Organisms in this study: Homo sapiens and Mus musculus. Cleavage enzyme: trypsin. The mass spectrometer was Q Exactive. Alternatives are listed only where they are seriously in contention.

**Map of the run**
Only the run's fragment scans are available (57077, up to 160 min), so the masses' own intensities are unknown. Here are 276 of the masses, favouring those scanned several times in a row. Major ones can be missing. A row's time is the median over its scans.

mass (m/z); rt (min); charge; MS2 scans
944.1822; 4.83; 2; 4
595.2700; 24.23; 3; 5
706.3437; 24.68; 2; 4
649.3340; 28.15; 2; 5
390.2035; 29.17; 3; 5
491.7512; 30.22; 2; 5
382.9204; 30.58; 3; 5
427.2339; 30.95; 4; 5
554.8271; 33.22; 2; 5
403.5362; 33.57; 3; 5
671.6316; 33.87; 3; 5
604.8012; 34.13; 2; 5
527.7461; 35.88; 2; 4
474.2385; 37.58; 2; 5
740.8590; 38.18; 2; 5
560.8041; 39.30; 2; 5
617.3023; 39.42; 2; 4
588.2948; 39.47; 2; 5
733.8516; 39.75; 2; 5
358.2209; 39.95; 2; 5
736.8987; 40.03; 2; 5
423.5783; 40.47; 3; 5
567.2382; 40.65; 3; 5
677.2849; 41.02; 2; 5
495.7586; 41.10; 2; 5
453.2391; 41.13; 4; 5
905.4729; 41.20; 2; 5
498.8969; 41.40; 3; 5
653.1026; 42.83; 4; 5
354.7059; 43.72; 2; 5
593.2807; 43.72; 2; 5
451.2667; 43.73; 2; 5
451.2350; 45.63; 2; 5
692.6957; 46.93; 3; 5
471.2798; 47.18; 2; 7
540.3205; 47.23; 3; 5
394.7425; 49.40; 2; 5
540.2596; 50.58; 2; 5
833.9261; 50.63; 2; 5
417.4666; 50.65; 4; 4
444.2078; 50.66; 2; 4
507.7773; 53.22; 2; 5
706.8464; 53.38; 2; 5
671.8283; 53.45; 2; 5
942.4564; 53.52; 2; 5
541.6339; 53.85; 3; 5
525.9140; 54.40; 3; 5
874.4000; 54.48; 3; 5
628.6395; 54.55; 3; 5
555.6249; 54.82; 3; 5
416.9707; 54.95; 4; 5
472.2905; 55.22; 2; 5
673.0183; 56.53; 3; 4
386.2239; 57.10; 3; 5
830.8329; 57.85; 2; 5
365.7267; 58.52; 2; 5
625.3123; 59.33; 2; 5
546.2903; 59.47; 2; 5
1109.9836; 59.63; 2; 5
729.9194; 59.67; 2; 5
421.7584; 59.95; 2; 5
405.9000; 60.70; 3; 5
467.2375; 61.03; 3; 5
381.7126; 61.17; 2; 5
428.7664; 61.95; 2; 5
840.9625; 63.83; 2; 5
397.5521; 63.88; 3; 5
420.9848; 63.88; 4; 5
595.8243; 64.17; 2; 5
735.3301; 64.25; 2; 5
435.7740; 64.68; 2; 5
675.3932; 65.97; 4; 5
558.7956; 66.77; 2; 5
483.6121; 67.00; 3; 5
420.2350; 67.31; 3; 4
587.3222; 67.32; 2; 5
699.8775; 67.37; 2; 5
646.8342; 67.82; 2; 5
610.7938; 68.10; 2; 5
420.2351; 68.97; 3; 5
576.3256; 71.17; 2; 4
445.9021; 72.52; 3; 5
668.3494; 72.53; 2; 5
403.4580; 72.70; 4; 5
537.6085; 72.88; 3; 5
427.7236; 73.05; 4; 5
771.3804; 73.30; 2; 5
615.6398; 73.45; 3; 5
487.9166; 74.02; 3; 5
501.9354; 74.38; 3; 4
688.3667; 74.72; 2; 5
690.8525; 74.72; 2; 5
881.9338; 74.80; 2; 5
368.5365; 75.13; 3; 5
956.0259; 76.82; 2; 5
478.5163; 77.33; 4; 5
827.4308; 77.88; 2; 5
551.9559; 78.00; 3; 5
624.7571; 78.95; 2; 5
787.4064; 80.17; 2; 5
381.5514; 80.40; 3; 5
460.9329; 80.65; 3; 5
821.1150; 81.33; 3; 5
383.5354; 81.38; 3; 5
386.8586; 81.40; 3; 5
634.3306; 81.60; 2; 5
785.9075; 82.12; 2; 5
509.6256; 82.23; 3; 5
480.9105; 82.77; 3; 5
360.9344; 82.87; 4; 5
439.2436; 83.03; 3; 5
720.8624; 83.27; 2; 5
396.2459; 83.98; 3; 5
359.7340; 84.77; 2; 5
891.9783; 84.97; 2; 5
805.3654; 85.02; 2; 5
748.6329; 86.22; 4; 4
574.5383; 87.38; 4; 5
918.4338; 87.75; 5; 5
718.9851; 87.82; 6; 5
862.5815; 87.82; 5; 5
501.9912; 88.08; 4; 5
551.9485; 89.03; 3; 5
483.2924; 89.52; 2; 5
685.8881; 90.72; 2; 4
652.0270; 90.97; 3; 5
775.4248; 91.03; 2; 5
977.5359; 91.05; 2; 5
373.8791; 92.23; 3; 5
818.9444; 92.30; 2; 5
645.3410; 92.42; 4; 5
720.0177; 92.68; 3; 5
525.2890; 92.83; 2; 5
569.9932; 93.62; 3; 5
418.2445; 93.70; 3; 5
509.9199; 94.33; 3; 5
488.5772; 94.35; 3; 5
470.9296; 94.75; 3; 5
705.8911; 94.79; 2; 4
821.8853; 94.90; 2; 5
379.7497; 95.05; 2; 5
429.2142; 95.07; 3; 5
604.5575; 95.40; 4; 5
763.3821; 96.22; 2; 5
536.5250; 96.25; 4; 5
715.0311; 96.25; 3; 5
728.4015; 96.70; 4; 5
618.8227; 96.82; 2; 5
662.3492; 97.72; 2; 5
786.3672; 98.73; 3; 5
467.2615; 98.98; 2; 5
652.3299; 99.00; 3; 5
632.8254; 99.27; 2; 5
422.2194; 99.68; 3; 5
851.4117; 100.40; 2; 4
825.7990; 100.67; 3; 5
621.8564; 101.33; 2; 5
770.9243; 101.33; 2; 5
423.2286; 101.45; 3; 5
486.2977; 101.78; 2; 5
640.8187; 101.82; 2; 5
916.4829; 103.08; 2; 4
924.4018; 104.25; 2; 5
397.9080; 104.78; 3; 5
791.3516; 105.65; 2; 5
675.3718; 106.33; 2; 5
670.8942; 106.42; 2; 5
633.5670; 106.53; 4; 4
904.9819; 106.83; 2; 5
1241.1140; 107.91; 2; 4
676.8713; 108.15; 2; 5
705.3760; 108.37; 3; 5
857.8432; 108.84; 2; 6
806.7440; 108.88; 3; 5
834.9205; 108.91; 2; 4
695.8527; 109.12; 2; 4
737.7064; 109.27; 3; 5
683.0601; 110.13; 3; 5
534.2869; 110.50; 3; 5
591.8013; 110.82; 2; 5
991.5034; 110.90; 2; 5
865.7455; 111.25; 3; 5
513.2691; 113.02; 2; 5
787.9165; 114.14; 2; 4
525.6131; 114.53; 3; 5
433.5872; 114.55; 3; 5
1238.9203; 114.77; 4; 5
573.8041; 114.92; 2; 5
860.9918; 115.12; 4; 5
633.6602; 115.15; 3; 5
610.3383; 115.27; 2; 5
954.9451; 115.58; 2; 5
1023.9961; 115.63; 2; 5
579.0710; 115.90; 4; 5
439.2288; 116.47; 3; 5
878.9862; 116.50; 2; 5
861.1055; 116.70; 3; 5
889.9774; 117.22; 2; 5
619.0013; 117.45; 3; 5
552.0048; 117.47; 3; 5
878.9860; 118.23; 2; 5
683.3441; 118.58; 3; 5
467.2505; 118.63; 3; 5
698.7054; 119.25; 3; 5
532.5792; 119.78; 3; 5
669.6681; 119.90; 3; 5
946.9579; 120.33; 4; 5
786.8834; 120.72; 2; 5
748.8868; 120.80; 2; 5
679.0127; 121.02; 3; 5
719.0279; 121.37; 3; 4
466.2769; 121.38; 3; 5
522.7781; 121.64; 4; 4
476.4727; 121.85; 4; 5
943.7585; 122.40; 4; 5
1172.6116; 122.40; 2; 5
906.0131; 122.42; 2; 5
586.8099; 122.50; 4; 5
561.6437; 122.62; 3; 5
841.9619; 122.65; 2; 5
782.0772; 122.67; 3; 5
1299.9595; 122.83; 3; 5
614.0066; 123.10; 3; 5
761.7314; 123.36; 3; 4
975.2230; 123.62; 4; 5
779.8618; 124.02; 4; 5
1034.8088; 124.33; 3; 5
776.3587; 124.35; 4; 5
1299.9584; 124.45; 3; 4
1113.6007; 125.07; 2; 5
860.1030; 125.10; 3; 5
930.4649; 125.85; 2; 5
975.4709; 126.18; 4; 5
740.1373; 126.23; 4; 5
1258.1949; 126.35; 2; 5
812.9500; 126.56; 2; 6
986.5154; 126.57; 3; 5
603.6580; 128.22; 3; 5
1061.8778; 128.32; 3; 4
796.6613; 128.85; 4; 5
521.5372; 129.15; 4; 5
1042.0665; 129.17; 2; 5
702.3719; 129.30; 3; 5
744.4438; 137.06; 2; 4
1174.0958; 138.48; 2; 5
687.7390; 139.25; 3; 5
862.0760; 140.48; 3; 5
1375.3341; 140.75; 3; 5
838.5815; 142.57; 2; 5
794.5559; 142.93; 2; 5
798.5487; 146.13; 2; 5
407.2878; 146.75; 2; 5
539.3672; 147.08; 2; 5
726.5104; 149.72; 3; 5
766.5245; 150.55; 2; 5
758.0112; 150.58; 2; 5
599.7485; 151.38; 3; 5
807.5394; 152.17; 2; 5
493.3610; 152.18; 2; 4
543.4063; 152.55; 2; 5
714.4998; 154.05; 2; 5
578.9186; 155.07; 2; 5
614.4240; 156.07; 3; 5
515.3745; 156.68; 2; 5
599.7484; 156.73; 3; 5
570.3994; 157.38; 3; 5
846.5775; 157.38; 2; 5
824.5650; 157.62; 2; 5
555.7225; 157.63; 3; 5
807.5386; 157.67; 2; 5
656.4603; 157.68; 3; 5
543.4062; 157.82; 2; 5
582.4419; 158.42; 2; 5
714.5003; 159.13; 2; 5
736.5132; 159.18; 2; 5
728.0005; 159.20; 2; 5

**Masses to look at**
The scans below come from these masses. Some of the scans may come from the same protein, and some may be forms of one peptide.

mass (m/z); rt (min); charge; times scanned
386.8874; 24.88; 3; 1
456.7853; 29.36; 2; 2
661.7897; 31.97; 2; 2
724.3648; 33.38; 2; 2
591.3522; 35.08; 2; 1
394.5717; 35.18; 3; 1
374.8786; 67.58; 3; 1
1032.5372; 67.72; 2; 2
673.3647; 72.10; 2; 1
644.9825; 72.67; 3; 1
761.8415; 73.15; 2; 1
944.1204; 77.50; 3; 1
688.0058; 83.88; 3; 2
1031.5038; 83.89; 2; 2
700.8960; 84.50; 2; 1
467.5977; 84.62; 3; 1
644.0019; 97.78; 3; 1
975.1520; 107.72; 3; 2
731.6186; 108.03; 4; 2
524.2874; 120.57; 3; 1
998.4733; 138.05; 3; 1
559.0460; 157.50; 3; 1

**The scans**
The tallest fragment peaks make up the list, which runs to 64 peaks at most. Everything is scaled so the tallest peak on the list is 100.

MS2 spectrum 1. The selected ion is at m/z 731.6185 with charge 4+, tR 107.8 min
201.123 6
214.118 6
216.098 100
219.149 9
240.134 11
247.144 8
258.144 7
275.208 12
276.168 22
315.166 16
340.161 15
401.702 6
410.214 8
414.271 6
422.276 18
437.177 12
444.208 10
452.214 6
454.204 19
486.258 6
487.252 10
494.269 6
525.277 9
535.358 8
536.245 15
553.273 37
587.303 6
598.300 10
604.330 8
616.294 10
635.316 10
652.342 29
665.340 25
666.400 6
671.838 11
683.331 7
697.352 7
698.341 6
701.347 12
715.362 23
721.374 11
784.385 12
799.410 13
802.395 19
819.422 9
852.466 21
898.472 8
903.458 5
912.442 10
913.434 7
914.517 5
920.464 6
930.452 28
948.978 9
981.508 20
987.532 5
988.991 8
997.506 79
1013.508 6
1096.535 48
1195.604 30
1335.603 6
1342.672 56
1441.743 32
Leading candidate: SQVEKETQPGGQNVVFVDEGEMIFKK (0.99)
Protein: Synaptotagmin-like protein 4 (SYTL4, Q96C24)
Ion assignments: {"216.098": "b2", "997.506": "y18²⁺", "1342.672": "y11", "1096.535": "y9", "553.273": "int(PGGQNV)", "1441.743": "y12", "1195.604": "y10", "930.452": "b8", "665.340": "y18³⁺", "276.168": "int(FK)", "852.466": "y7", "981.508": "y8", "802.395": "b7", "454.204": "int(PGGQN)", "422.276": "y3", "315.166": "b3", "340.161": "int(QPGG)", "701.347": "b6", "784.385": "b7-H2O", "275.208": "y2", "240.134": "int(EK-H2O)", "721.374": "y12²⁺", "671.838": "y11²⁺", "487.252": "int(KETQ)", "444.208": "b4", "912.442": "b8-H2O", "598.300": "y10²⁺", "219.149": "int(VF-CO)", "819.422": "y14-NH3²⁺", "948.978": "y17²⁺", "247.144": "int(VF)", "988.991": "y18-NH3²⁺", "535.358": "y4", "683.331": "b6-H2O", "913.434": "b8-NH3", "258.144": "int(EK)", "486.258": "int(VEKE)", "401.702": "b7²⁺", "920.464": "y16²⁺", "666.400": "y5", "214.118": "int(NV)", "903.458": "y24³⁺"}

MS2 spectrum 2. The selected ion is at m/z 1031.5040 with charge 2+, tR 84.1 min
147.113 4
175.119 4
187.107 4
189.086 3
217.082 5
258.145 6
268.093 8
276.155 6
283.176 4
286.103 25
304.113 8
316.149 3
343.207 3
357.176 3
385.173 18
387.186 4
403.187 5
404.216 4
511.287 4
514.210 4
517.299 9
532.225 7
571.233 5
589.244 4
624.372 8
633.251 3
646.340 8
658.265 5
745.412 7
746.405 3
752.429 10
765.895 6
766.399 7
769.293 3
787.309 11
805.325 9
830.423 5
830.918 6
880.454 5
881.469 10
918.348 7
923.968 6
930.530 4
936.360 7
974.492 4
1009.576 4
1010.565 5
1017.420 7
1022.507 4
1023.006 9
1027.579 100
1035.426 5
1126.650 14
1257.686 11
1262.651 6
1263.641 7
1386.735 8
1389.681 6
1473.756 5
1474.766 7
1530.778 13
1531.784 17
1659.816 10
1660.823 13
Leading candidate: DTSVEGSEMVPGKVELQEK (0.99)
Protein: Regulator of chromosome condensation (RCC1, P18754)
Ion assignments: {"1027.579": "y9", "286.103": "b3-H2O", "385.173": "b4-H2O", "1531.784": "y14 13C", "1126.650": "y10", "1660.823": "y15 13C", "1530.778": "y14", "1257.686": "y11", "787.309": "b8-H2O", "1659.816": "y15", "517.299": "y4", "805.325": "b8", "1023.006": "prec-NH3²⁺", "1386.735": "y12", "624.372": "int(PGKVEL)", "646.340": "y5", "304.113": "b3", "766.399": "y14²⁺ 13C", "936.360": "b9", "918.348": "b9-H2O", "1017.420": "b10-H2O", "1474.766": "y13 13C", "745.412": "y6", "532.225": "b5", "830.918": "y15²⁺ 13C", "765.895": "y14²⁺", "276.155": "y2", "258.145": "y2-H2O", "571.233": "b6-H2O", "403.187": "b4", "830.423": "y15²⁺", "1035.426": "b10", "1010.565": "y9-NH3", "658.265": "b7-H2O", "217.082": "b2", "1473.756": "y13", "514.210": "b5-H2O", "511.287": "int(PGKVE)", "1009.576": "y9-H2O", "1022.507": "prec-H2O²⁺", "404.216": "y3", "147.113": "y1", "930.530": "y8", "283.176": "int(PGK)", "187.107": "int(SV)", "387.186": "y3-NH3", "589.244": "b6", "316.149": "int(SVE)", "189.086": "a2"}

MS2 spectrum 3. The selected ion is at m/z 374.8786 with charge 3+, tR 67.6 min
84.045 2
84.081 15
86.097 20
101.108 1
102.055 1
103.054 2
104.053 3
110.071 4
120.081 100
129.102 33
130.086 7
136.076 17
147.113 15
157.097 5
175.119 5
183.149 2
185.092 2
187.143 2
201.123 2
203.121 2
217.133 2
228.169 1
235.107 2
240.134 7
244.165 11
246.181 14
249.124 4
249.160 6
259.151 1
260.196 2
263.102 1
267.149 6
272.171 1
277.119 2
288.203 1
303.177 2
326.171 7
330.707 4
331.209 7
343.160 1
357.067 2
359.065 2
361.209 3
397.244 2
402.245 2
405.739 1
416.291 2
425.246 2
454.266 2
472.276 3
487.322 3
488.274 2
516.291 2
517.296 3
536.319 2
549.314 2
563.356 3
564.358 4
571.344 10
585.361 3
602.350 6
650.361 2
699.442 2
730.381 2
Leading candidate: FFEKPIDVK (0.99)
Protein: TBC1 domain family member 8B (TBC1D8B, Q0IIM8)
Ion assignments: {"120.081": "F immonium", "129.102": "y1-H2O", "86.097": "L/I immonium", "147.113": "y1", "84.081": "K-NH3 immonium", "246.181": "y2", "571.344": "y5", "130.086": "y1-NH3", "326.171": "int(PID)", "267.149": "a2", "249.124": "int(FE-CO)", "361.209": "y3", "277.119": "int(FE)", "699.442": "y6", "454.266": "int(KPID)", "84.045": "E-H2O immonium", "488.274": "y8²⁺", "228.169": "y2-H2O", "101.108": "K immonium", "405.739": "y7-H2O²⁺", "102.055": "E immonium"}

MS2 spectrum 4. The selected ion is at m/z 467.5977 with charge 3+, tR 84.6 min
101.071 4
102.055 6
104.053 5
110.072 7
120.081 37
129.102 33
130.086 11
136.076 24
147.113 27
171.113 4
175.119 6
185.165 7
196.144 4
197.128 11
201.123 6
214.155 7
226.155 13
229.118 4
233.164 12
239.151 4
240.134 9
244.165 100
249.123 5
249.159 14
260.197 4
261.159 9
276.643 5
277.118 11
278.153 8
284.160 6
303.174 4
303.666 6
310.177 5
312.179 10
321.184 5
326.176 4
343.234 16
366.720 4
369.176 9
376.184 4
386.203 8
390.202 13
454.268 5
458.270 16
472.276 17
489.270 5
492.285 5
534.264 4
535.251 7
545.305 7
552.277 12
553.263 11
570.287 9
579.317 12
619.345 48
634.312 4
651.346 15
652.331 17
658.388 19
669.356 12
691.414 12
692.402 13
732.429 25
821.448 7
Leading candidate: QKEPSVLFEVPK (0.99)
Protein: Synaptotagmin-like protein 4 (SYTL4, Q96C24)
Ion assignments: {"244.165": "y2", "619.345": "y5", "120.081": "b2-H2O²⁺", "129.102": "y1-H2O", "147.113": "y1", "732.429": "y6", "652.331": "b6-NH3", "472.276": "y4", "343.234": "y3", "651.346": "b6-H2O", "390.202": "int(LFE)", "226.155": "y2-H2O", "579.317": "b10²⁺", "233.164": "int(LF-CO)", "552.277": "b5-H2O", "669.356": "b6", "277.118": "int(FE)", "130.086": "y1-NH3", "197.128": "int(VP)", "553.263": "b5-NH3", "261.159": "int(LF)", "570.287": "b5", "240.134": "b2-NH3", "369.176": "b3-NH3", "386.203": "b3", "102.055": "E immonium", "201.123": "int(EV-CO)", "284.160": "int(PSV)", "310.177": "y5²⁺", "276.643": "b5-H2O²⁺", "454.268": "y4-H2O", "489.270": "int(VLFE)", "249.123": "int(FE-CO)", "326.176": "b6-H2O²⁺", "366.720": "y6²⁺", "101.071": "a1", "229.118": "int(EV)", "239.151": "b2-H2O", "376.184": "int(FEV)"}

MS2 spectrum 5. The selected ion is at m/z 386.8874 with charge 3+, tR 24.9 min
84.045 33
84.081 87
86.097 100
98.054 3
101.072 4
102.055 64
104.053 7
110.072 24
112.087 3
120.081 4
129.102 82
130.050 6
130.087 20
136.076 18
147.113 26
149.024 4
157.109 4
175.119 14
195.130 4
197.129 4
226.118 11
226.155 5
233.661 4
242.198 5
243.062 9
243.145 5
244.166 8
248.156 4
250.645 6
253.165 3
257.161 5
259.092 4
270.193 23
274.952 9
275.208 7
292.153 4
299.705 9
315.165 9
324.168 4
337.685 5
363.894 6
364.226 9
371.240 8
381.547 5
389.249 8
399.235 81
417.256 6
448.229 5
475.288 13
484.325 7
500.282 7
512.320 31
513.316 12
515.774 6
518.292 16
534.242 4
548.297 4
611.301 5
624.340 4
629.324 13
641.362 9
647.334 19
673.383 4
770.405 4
Leading candidate: RIEIEENKK (0.99)
Protein: E3 ubiquitin-protein ligase RNF10 (RNF10, Q8N5U6)
Ion assignments: {"86.097": "L/I immonium", "84.081": "K-NH3 immonium", "129.102": "y1-H2O", "399.235": "b3", "102.055": "E immonium", "84.045": "E-H2O immonium", "512.320": "b4", "147.113": "y1", "270.193": "b2", "130.087": "y1-NH3", "647.334": "y5", "518.292": "y4", "629.324": "y5-H2O", "641.362": "b5", "315.165": "y5-H2O²⁺", "371.240": "a3", "389.249": "y3", "500.282": "y4-H2O", "275.208": "y2", "484.325": "a4", "250.645": "y4-H2O²⁺", "242.198": "a2", "243.145": "int(NK)", "195.130": "y3²⁺", "259.092": "int(EE)", "624.340": "b5-NH3", "770.405": "b6", "253.165": "b2-NH3", "112.087": "R-NH3 immonium"}

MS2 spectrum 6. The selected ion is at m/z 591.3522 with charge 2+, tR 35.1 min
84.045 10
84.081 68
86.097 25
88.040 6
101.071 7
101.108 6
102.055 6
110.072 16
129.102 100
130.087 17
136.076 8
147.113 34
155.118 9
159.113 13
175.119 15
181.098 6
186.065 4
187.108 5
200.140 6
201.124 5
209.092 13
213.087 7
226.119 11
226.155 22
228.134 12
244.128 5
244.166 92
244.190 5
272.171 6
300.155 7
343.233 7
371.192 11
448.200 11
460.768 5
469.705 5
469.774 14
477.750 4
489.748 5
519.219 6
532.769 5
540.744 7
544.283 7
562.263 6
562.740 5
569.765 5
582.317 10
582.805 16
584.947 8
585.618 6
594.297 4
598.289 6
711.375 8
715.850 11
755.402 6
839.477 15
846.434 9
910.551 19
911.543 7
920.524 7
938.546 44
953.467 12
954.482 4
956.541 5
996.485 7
Leading candidate: SGRPAELKVPK (0.98)
Protein: Calmodulin-regulated spectrin-associated protein 1 (CAMSAP1, Q5T5Y3)
Ion assignments: {"129.102": "y1-H2O", "244.166": "y2", "84.081": "K-NH3 immonium", "938.546": "b9", "147.113": "y1", "86.097": "L/I immonium", "226.155": "y2-H2O", "910.551": "a9", "130.087": "y1-NH3", "839.477": "b8", "469.774": "b9²⁺", "84.045": "E-H2O immonium", "711.375": "b7", "920.524": "b9-H2O", "343.233": "y3", "102.055": "E immonium", "598.289": "b6", "101.108": "K immonium", "460.768": "b9-H2O²⁺"}

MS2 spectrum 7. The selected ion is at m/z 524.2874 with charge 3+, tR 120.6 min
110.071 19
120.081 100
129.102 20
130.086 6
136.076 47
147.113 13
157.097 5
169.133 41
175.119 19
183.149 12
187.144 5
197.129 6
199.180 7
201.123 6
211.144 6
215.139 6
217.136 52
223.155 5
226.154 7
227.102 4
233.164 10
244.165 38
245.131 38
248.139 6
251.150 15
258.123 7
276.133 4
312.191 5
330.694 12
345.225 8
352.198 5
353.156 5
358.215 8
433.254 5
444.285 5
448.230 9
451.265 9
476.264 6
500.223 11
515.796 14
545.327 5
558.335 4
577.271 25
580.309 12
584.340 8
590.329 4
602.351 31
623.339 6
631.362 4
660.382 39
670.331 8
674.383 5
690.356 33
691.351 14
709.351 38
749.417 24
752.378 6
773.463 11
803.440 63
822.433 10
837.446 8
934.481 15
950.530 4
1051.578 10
Leading candidate: HLTVEELFGTSLPK (0.99)
Protein: mRNA-decapping enzyme 1A (DCP1A, Q9NPI6)
Ion assignments: {"120.081": "F immonium", "244.165": "y2", "709.351": "b6", "602.351": "y6", "749.417": "y7", "129.102": "y1-H2O", "110.071": "H immonium", "251.150": "b2", "147.113": "y1", "580.309": "b5", "822.433": "b7", "451.265": "b4", "584.340": "y6-H2O", "226.154": "y2-H2O", "130.086": "y1-NH3", "223.155": "a2", "352.198": "b3", "444.285": "y4", "545.327": "y5", "433.254": "b4-H2O"}

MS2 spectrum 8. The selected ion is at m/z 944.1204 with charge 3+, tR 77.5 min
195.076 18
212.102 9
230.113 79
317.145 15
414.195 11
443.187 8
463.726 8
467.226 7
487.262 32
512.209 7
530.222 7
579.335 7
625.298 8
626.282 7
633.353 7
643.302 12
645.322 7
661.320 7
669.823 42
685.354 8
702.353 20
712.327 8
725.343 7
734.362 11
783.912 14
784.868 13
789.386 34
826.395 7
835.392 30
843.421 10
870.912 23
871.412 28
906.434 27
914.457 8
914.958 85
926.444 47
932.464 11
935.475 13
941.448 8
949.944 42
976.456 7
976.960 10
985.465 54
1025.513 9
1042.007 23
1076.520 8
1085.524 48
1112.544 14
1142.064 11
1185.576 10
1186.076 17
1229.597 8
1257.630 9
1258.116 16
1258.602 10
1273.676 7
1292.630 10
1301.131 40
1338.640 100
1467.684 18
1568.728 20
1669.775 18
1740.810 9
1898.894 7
Leading candidate: TQSGSSLSLASAATTEPESVHSGGTPSQR (0.99)
Protein: Calmodulin-regulated spectrin-associated protein 1 (CAMSAP1, Q5T5Y3)
Ion assignments: {"1338.640": "y13", "230.113": "b2", "985.465": "y20²⁺", "1085.524": "y22²⁺", "926.444": "y9", "669.823": "y13²⁺", "949.944": "y19²⁺", "1301.131": "y27²⁺", "789.386": "y8", "487.262": "y4", "835.392": "y16²⁺", "871.412": "y17²⁺ 13C", "906.434": "y18²⁺", "1042.007": "y21²⁺", "870.912": "y17²⁺", "702.353": "y7", "1568.728": "y15", "1467.684": "y14", "1669.775": "y16", "1186.076": "y24²⁺ 13C", "317.145": "b3", "1112.544": "y11", "784.868": "y15²⁺", "643.302": "b7-H2O", "414.195": "int(TPSQ)", "932.464": "b10", "1142.064": "y23²⁺", "1185.576": "y24²⁺", "843.421": "b9-H2O", "976.960": "y20-H2O²⁺ 13C", "212.102": "b2-H2O", "1740.810": "y17", "1025.513": "y10", "914.457": "b10-H2O", "463.726": "y9²⁺", "1076.520": "y22-H2O²⁺", "443.187": "b5-H2O", "1898.894": "y19", "725.343": "y14-H2O²⁺", "661.320": "b7", "826.395": "y16-H2O²⁺", "530.222": "b6-H2O", "976.456": "y20-H2O²⁺"}

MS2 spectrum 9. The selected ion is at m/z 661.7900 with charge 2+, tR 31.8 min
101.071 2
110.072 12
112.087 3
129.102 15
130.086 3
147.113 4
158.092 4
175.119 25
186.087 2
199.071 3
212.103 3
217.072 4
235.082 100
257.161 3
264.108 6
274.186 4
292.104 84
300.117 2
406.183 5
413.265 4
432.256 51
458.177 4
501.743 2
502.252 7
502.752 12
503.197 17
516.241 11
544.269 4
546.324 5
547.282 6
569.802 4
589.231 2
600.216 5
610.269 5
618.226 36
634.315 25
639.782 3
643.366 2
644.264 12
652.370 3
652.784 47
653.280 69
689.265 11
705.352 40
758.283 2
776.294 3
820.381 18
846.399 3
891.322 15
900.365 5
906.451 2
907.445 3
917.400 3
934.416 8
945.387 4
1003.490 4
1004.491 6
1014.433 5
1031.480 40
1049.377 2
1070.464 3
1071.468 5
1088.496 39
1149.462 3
Leading candidate: not identified

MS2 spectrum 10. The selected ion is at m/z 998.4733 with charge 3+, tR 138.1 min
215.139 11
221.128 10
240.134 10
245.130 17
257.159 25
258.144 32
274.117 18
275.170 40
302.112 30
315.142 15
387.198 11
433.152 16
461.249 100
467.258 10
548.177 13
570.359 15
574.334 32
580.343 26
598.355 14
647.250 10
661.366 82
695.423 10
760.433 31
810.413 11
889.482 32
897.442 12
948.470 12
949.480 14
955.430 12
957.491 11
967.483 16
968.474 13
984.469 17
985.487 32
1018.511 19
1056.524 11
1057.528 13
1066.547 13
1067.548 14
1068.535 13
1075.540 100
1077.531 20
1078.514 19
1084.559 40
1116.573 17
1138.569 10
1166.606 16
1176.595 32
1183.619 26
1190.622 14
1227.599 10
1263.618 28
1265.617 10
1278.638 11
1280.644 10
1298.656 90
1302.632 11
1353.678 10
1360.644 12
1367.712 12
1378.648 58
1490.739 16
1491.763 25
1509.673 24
Leading candidate: LGVGTGISNGEVVDWMDSTGEEVSLWQK (0.90)
Protein: Synaptotagmin-like protein 4 (SYTL4, Q96C24)
Ion assignments: {"1075.540": "y9", "461.249": "y3", "1298.656": "b14", "661.366": "y5", "1378.648": "y12", "1084.559": "b12", "275.170": "y2", "889.482": "y7", "1176.595": "y10", "985.487": "b11", "574.334": "y4", "258.144": "y2-NH3", "760.433": "y6", "302.112": "int(DW)", "1263.618": "y11", "580.343": "b7-H2O", "1183.619": "b13", "257.159": "y2-H2O", "1509.673": "y13", "1018.511": "y8", "274.117": "int(DW-CO)", "967.483": "b11-H2O", "1166.606": "b13-NH3", "433.152": "int(DWM)", "315.142": "int(WQ)", "570.359": "a7", "1067.548": "b12-H2O 13C", "598.355": "b7", "1057.528": "y9-H2O", "548.177": "int(DWMD)", "1066.547": "b12-H2O", "968.474": "b11-NH3", "1360.644": "y12-H2O", "955.430": "y16²⁺", "387.198": "int(SLW)", "957.491": "a11", "1280.644": "b14-H2O", "467.258": "b6-H2O"}

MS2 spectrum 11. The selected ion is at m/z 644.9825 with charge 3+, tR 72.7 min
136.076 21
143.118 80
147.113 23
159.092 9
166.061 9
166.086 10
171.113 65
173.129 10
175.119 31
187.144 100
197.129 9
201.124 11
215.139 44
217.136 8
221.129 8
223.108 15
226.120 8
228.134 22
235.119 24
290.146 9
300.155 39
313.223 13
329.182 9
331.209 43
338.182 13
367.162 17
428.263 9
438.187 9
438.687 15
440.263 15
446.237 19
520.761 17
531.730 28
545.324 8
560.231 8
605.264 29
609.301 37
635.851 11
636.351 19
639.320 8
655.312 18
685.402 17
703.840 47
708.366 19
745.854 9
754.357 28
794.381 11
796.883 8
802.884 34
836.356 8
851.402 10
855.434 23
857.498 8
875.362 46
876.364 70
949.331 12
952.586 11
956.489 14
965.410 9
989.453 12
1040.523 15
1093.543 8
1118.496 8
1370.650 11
Leading candidate: TLNPHYNHTFVYN[+0.9840]GVR (0.99)
Protein: Synaptotagmin-like protein 4 (SYTL4, Q96C24)
Ion assignments: {"187.144": "a2", "215.139": "b2", "331.209": "y3", "609.301": "y5", "802.884": "y13²⁺", "175.119": "y1", "754.357": "y12²⁺", "855.434": "y7", "136.076": "Y immonium", "708.366": "y6", "446.237": "y4", "956.489": "y8", "1370.650": "y11", "329.182": "b3", "197.129": "b2-H2O", "1093.543": "y9"}

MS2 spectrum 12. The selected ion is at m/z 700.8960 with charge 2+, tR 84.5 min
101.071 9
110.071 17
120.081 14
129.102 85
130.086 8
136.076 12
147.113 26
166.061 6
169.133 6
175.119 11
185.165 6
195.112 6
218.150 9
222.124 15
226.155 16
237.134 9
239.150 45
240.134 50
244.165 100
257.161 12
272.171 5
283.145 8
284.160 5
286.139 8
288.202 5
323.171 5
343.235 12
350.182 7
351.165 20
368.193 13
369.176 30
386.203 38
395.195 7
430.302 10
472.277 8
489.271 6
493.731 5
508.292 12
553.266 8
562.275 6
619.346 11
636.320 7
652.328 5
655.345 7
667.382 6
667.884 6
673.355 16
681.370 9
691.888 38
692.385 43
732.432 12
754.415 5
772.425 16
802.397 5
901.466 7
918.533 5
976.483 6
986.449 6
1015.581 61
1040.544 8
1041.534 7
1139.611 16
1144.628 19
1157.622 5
Same neutral mass as scan 4, in a different charge state and at about the same time. Recurring here: that scan's b3, y1, y2, y3, y4, y5 and y6.
Leading candidate: QKEPSVLFEVPK (0.99)
Protein: Synaptotagmin-like protein 4 (SYTL4, Q96C24)
Ion assignments: {"244.165": "y2", "129.102": "y1-H2O", "1015.581": "y9", "240.134": "b2-NH3", "239.150": "b2-H2O", "692.385": "prec-NH3²⁺", "691.888": "prec-H2O²⁺", "386.203": "b3", "369.176": "b3-NH3", "147.113": "y1", "1144.628": "y10", "1139.611": "b10-H2O", "226.155": "y2-H2O", "673.355": "int(PSVLFE)", "120.081": "F immonium", "368.193": "b3-H2O", "343.235": "y3", "732.432": "y6", "508.292": "y9²⁺", "257.161": "b2", "619.346": "y5", "101.071": "a1", "130.086": "y1-NH3", "1040.544": "b9-H2O", "472.277": "y4", "553.266": "b5-NH3", "1041.534": "b9-NH3", "489.271": "int(VLFE)", "918.533": "y8", "1157.622": "b10", "652.328": "b6-NH3", "284.160": "int(PSV)"}

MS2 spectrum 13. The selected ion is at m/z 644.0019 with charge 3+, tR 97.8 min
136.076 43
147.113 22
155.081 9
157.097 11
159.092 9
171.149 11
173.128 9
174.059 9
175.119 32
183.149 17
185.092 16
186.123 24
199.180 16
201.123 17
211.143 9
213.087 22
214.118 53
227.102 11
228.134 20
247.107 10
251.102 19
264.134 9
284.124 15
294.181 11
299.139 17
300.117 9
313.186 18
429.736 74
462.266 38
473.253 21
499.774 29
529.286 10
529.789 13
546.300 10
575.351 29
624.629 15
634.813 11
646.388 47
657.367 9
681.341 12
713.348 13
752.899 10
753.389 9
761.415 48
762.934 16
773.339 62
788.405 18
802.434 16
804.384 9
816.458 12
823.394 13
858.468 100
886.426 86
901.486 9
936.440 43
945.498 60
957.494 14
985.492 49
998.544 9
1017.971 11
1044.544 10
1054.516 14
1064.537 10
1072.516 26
Leading candidate: GSLREDDLVSPDALSTVR (0.99)
Protein: Paladin (PALD1, Q9ULE6)
Ion assignments: {"858.468": "y8", "886.426": "b8", "429.736": "y8²⁺", "773.339": "b7", "945.498": "y9", "985.492": "b9", "761.415": "y7", "646.388": "y6", "462.266": "y4", "175.119": "y1", "575.351": "y5", "1072.516": "b10", "213.087": "int(PD)", "473.253": "y9²⁺", "201.123": "int(SL)", "185.092": "int(SP)", "284.124": "int(PDA)", "957.494": "a9", "1054.516": "b10-H2O", "157.097": "int(SP-CO)", "300.117": "int(SPD)", "173.128": "int(SL-CO)"}

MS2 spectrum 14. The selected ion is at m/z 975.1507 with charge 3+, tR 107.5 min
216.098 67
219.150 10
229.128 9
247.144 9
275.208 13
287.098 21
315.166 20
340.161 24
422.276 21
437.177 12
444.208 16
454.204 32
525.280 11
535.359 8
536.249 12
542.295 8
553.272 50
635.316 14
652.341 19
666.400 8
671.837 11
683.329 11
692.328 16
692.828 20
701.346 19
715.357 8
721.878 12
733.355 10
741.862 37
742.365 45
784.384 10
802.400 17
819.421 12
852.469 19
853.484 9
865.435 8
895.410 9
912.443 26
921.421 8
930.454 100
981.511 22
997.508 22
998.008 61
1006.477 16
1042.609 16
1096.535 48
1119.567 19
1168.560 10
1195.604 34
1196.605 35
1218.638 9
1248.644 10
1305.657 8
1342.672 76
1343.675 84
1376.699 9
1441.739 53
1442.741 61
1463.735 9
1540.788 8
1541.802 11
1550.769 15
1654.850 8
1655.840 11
Same neutral mass as scan 1, in a different charge state and at about the same time. Recurring here: scan 1's y7, y8, y9, y10, y11, y11²⁺, y12 and y18²⁺.
Leading candidate: SQVEKETQPGGQNVVFVDEGEMIFKK (0.99)
Protein: Synaptotagmin-like protein 4 (SYTL4, Q96C24)
Ion assignments: {"930.454": "b8", "1343.675": "y11 13C", "1342.672": "y11", "216.098": "b2", "1442.741": "y12 13C", "1441.739": "y12", "553.272": "int(PGGQNV)", "1096.535": "y9", "742.365": "b14²⁺ 13C", "741.862": "b14²⁺", "1196.605": "y10 13C", "1195.604": "y10", "454.204": "int(PGGQN)", "912.443": "b8-H2O", "340.161": "int(QPGG)", "997.508": "y18²⁺", "981.511": "y8", "422.276": "y3", "692.828": "b13²⁺ 13C", "315.166": "b3", "701.346": "b6", "852.469": "y7", "802.400": "b7", "444.208": "b4", "692.328": "b13²⁺", "275.208": "y2", "819.421": "y14-NH3²⁺", "671.837": "y11²⁺", "683.329": "b6-H2O", "1655.840": "y14 13C", "784.384": "b7-H2O", "219.150": "int(VF-CO)", "733.355": "b14-NH3²⁺", "247.144": "int(VF)", "1654.850": "y14", "535.359": "y4", "666.400": "y5"}

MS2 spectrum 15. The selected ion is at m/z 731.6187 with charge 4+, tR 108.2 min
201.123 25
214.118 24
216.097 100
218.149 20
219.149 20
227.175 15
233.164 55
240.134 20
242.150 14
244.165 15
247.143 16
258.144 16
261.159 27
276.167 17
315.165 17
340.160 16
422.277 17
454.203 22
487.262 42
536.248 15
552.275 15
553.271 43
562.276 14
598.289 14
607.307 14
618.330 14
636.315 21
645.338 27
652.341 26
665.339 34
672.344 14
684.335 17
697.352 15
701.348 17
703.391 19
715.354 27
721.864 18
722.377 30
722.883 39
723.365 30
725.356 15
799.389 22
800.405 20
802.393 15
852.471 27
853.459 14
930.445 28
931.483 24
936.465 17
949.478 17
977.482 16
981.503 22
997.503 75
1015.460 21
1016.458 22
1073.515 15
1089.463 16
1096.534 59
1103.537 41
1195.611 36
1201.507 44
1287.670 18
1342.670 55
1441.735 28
Same precursor as scan 1 and at about the same time. The peaks in common include that scan's y7, y8, y9, y10, y11, y12, y18²⁺ and y18³⁺.
Leading candidate: SQVEKETQPGGQNVVFVDEGEMIFKK (0.90)
Protein: Synaptotagmin-like protein 4 (SYTL4, Q96C24)
Ion assignments: {"216.097": "b2", "997.503": "y18²⁺", "1096.534": "y9", "1342.670": "y11", "553.271": "int(PGGQNV)", "1103.537": "y20-NH3²⁺", "1195.611": "y10", "665.339": "y18³⁺", "930.445": "b8", "1441.735": "y12", "852.471": "y7", "454.203": "int(PGGQN)", "981.503": "y8", "701.348": "b6", "422.277": "y3", "315.165": "b3", "340.160": "int(QPGG)", "802.393": "b7", "562.276": "b11-H2O²⁺"}

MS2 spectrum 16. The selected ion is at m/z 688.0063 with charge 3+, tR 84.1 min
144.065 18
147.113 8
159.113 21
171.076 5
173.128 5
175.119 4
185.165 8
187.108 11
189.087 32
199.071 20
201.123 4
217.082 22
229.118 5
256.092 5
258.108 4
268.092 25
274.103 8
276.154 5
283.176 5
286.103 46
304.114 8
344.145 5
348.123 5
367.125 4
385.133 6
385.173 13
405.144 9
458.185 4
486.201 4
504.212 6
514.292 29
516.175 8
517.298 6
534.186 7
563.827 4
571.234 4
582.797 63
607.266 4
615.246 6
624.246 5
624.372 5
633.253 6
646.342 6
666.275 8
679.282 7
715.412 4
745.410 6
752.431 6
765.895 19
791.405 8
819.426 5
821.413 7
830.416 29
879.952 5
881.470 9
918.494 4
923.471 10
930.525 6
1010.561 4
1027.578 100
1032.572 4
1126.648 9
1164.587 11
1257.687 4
Same neutral mass as scan 2, in a different charge state and at about the same time. The peaks in common include that scan's y5, y6, y8, y9, y10, y11, y14²⁺ and y15²⁺.
Leading candidate: DTSVEGSEMVPGKVELQEK (0.99)
Protein: Regulator of chromosome condensation (RCC1, P18754)
Ion assignments: {"1027.578": "y9", "286.103": "b3-H2O", "189.087": "a2", "830.416": "y15²⁺", "514.292": "y9²⁺", "217.082": "b2", "159.113": "int(SV-CO)", "199.071": "b2-H2O", "765.895": "y14²⁺", "385.173": "b4-H2O", "187.108": "int(SV)", "923.471": "y17²⁺", "1126.648": "y10", "405.144": "int(GSEM)", "304.114": "b3", "274.103": "int(EGS)", "147.113": "y1", "821.413": "y15-H2O²⁺", "745.410": "y6", "517.298": "y4", "930.525": "y8", "646.342": "y5", "879.952": "y16²⁺", "348.123": "int(SEM)", "283.176": "int(PGK)", "624.372": "int(PGKVEL)", "256.092": "int(EGS-H2O)", "276.154": "y2", "229.118": "int(VE)", "1257.687": "y11", "563.827": "y10²⁺", "201.123": "int(VE-CO)", "571.234": "b6-H2O", "1010.561": "y9-NH3", "258.108": "int(QE)"}

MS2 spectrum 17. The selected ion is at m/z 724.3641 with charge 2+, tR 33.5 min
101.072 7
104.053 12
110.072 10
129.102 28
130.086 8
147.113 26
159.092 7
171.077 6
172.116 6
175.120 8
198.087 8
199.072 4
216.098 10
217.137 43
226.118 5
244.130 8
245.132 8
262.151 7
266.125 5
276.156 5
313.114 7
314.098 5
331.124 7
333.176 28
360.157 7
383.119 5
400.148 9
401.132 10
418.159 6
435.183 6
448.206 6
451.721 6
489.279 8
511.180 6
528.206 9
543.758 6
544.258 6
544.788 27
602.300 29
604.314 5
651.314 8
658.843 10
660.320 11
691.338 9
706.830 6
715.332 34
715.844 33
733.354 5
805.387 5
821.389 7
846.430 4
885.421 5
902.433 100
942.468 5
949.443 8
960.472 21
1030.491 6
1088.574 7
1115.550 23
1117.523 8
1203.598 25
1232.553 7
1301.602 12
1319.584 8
Leading candidate: MIDKNLREDGEK (0.99)
Protein: Guanine nucleotide-binding protein G(i) subunit alpha-2 (GNAI2, P04899)
Ion assignments: {"217.137": "a2", "715.332": "y6-H2O", "715.844": "prec-NH3²⁺", "602.300": "b5", "333.176": "y3", "129.102": "y1-H2O", "544.788": "y9²⁺", "147.113": "y1", "1203.598": "y10", "1115.550": "b9", "960.472": "y8", "104.053": "M immonium", "1301.602": "b11", "658.843": "y11²⁺", "130.086": "y1-NH3", "244.130": "int(DK)", "245.132": "b2", "651.314": "b11²⁺", "1088.574": "y9", "360.157": "b3", "448.206": "y4", "942.468": "y8-H2O", "733.354": "y6", "276.156": "y2", "846.430": "y7"}
Apparently also in the isolation window: QSDSQPNSDNLSR, charge 2, m/z 724.32; its peaks: y1 175.120, b2 216.098, y2 262.151, b3 331.124, b4 418.159, y4 489.279, y6 691.338, y8 902.433, y9 1030.491, y10 1117.523, y11 1232.553, y12 1319.584

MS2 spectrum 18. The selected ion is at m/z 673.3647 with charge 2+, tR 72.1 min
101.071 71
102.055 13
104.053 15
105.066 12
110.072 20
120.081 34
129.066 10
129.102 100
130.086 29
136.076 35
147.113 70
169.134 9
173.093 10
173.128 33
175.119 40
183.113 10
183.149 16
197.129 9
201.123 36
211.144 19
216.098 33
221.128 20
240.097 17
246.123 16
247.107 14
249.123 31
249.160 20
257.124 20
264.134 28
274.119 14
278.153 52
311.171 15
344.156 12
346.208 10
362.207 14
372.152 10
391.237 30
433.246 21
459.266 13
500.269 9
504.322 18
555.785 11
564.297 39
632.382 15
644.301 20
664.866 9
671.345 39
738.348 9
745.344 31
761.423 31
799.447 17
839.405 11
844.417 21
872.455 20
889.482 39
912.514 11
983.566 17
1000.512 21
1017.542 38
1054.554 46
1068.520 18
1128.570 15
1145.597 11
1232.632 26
Leading candidate: ISQQQEQLLMK (0.90)
Protein: Calmodulin-regulated spectrin-associated protein 1 (CAMSAP1, Q5T5Y3)
Ion assignments: {"129.102": "y1-H2O", "101.071": "Q immonium", "147.113": "y1", "278.153": "y2", "889.482": "y7", "564.297": "y9-H2O²⁺", "1017.542": "y8", "201.123": "b2", "173.128": "a2", "761.423": "y6", "391.237": "y3", "130.086": "y1-NH3", "1232.632": "y10", "1000.512": "y8-NH3", "872.455": "y7-NH3", "504.322": "y4", "104.053": "M immonium", "1128.570": "y9-NH3", "311.171": "b3-H2O", "632.382": "y5", "102.055": "E immonium", "344.156": "int(SQQ)", "1145.597": "y9", "183.113": "b2-H2O", "500.269": "y8-H2O²⁺"}

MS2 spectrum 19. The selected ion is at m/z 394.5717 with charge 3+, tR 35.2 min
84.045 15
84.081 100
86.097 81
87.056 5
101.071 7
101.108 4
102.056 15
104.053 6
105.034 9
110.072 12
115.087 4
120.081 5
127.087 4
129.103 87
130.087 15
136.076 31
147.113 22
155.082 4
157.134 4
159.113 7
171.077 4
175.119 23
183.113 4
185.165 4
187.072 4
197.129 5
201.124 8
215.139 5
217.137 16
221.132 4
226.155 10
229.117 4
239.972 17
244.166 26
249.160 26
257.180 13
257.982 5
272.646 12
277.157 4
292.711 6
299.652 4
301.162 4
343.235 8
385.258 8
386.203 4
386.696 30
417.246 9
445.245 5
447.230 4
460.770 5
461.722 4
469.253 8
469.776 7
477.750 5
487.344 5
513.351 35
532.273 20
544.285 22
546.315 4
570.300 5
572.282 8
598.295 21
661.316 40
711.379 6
Same neutral mass as scan 6, in a different charge state and at about the same time. Recurring here: that scan's b6, b7, b9²⁺, y1, y2 and y3.
Leading candidate: SGRPAELKVPK (0.99)
Protein: Calmodulin-regulated spectrin-associated protein 1 (CAMSAP1, Q5T5Y3)
Ion assignments: {"84.081": "K-NH3 immonium", "129.103": "y1-H2O", "86.097": "L/I immonium", "244.166": "y2", "147.113": "y1", "598.295": "b6", "84.045": "E-H2O immonium", "130.087": "y1-NH3", "102.056": "E immonium", "226.155": "y2-H2O", "469.253": "b5", "343.235": "y3", "469.776": "b9²⁺", "711.379": "b7", "292.711": "y5²⁺", "460.770": "b9-H2O²⁺", "570.300": "a6", "101.108": "K immonium", "301.162": "b3", "299.652": "b6²⁺"}

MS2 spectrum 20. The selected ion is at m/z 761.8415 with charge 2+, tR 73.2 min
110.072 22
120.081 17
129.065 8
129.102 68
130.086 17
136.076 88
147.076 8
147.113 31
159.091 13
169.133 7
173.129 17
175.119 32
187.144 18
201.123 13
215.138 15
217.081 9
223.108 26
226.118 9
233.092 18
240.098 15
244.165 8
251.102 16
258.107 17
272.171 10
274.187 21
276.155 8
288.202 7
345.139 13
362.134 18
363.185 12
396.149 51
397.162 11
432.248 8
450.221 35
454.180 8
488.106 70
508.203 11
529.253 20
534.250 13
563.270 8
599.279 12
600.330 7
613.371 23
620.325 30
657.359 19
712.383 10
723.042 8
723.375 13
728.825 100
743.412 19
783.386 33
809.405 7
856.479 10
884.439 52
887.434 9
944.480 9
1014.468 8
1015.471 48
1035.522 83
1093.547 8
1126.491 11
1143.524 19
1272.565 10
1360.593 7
Leading candidate: YSEQMTYGISSEK (0.99)
Protein: Inhibitor of nuclear factor kappa-B kinase subunit alpha (CHUK, O15111)
Ion assignments: {"136.076": "Y immonium", "129.102": "y1-H2O", "884.439": "y8", "1015.471": "y9", "450.221": "y4", "783.386": "y7", "147.113": "y1", "620.325": "y6", "223.108": "a2", "1143.524": "y10", "233.092": "b2-H2O", "362.134": "b3-H2O", "130.086": "y1-NH3", "251.102": "b2", "345.139": "int(SEQ)", "363.185": "y3", "1126.491": "y10-NH3", "508.203": "b4", "1272.565": "y11", "276.155": "y2", "563.270": "y10-H2O²⁺"}

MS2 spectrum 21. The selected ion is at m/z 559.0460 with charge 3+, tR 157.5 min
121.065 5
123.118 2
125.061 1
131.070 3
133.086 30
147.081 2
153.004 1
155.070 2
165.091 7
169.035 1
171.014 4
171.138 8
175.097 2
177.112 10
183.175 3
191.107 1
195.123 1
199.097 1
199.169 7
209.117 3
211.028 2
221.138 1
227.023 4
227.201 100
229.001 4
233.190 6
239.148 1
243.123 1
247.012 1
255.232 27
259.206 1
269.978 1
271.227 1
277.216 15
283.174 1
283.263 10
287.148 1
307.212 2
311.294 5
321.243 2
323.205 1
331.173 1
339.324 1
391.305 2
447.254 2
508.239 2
Leading candidate: none found

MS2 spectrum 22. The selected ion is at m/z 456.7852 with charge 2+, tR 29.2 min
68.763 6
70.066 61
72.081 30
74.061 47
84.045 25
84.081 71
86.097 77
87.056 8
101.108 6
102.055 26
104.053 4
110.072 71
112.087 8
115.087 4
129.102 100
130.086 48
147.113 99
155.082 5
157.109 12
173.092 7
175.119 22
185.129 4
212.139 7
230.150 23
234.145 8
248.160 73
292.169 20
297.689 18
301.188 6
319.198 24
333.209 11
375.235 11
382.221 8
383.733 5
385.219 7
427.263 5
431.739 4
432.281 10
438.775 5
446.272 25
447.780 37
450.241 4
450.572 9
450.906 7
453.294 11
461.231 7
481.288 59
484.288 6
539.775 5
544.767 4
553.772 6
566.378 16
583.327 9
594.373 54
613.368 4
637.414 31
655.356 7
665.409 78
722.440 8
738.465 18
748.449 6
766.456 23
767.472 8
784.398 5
Leading candidate: RVQLPATK (0.40); or RVQPLATK (0.35); or something unlisted (0.25)
The peaks leave doubt about the order of one residue pair.
Protein: Tight junction protein ZO-3 (Tjp3, Q9QXY1, Mus musculus), if the peptide is right
Ion assignments for the leading candidate: {"129.102": "y1-H2O", "147.113": "y1", "665.409": "b6", "86.097": "L/I immonium", "248.160": "y2", "84.081": "K-NH3 immonium", "70.066": "P immonium", "594.373": "b5", "130.086": "y1-NH3", "74.061": "T immonium", "447.780": "prec-H2O²⁺", "637.414": "a6", "72.081": "V immonium", "84.045": "Q-NH3 immonium", "319.198": "y3", "230.150": "y2-H2O", "766.456": "b7", "297.689": "b5²⁺", "738.465": "a7", "566.378": "a5", "333.209": "b6²⁺", "112.087": "R-NH3 immonium", "173.092": "int(AT)", "101.108": "K immonium", "748.449": "b7-H2O", "301.188": "y3-H2O", "383.733": "b7²⁺", "155.082": "int(AT-H2O)"}

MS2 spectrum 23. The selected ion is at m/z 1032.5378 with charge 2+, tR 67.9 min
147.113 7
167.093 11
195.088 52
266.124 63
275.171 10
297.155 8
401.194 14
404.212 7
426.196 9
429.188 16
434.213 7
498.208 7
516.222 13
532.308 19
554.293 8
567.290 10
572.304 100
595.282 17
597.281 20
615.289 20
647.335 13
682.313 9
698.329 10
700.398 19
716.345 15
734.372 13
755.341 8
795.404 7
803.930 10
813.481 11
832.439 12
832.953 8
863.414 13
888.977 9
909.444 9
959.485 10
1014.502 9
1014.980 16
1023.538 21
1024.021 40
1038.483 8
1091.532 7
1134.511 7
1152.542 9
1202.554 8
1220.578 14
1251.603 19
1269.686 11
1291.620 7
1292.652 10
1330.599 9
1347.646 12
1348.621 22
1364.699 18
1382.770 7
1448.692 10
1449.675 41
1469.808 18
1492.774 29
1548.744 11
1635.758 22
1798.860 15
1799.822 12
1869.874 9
Leading candidate: ASELGHSLNENVLKPAQEK (0.99)
Protein: ADP-ribosylation factor GTPase-activating protein 1 (ARFGAP1, Q8N6T3)
Ion assignments: {"572.304": "y5", "195.088": "int(GH)", "1024.021": "prec-NH3²⁺", "1492.774": "b14", "1023.538": "prec-H2O²⁺", "1251.603": "b12", "700.398": "y6", "1469.808": "y13", "595.282": "b6", "832.439": "y15²⁺", "1347.646": "b13-NH3", "813.481": "y7", "1269.686": "y11", "167.093": "int(GH-CO)", "567.290": "a6", "959.485": "b18²⁺", "803.930": "y14²⁺", "909.444": "b9", "888.977": "y16²⁺", "682.313": "b7", "426.196": "int(PAQE)", "1152.542": "b11", "1038.483": "b10", "297.155": "int(PAQ)", "554.293": "y5-H2O", "147.113": "y1", "795.404": "b8", "1134.511": "b11-H2O", "404.212": "y3", "1382.770": "y12"}

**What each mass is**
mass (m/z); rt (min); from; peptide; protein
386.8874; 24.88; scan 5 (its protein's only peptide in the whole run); RIEIEENKK; RNF10 (rests on one peptide)
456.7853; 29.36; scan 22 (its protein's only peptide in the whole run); RVQLPATK (only a guess); Tjp3, if the peptide is right (rests on one peptide)
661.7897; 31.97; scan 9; not assigned; -
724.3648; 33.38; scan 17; MIDKNLREDGEK; GNAI2
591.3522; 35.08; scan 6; SGRPAELKVPK; CAMSAP1
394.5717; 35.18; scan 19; SGRPAELKVPK; CAMSAP1
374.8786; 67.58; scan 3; FFEKPIDVK; TBC1D8B
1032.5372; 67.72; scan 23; ASELGHSLNENVLKPAQEK; ARFGAP1
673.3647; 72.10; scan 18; ISQQQEQLLMK; CAMSAP1
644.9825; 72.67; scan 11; TLNPHYNHTFVYN[+0.9840]GVR; SYTL4
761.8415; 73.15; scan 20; YSEQMTYGISSEK; CHUK
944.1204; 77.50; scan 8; TQSGSSLSLASAATTEPESVHSGGTPSQR; CAMSAP1
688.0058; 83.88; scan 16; DTSVEGSEMVPGKVELQEK; RCC1
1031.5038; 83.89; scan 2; DTSVEGSEMVPGKVELQEK; RCC1
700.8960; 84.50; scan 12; QKEPSVLFEVPK; SYTL4
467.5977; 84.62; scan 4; QKEPSVLFEVPK; SYTL4
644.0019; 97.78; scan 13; GSLREDDLVSPDALSTVR; PALD1
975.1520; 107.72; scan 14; SQVEKETQPGGQNVVFVDEGEMIFKK; SYTL4
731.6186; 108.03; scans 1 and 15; SQVEKETQPGGQNVVFVDEGEMIFKK; SYTL4
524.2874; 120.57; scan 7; HLTVEELFGTSLPK; DCP1A
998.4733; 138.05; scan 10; LGVGTGISNGEVVDWMDSTGEEVSLWQK; SYTL4
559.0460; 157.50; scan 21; not assigned; -

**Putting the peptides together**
- Scans 1, 4, 10, 11, 12, 14 and 15: 4 peptides of Synaptotagmin-like protein 4 (SYTL4, Q96C24). These scans cover residues 176-187, 235-260, 573-588 and 618-645 of its 671 residues.
- Scans 6, 8, 18 and 19: 3 peptides of Calmodulin-regulated spectrin-associated protein 1 (CAMSAP1, Q5T5Y3). These scans cover residues 1041-1051, 1101-1111 and 1396-1424 of its 1602 residues.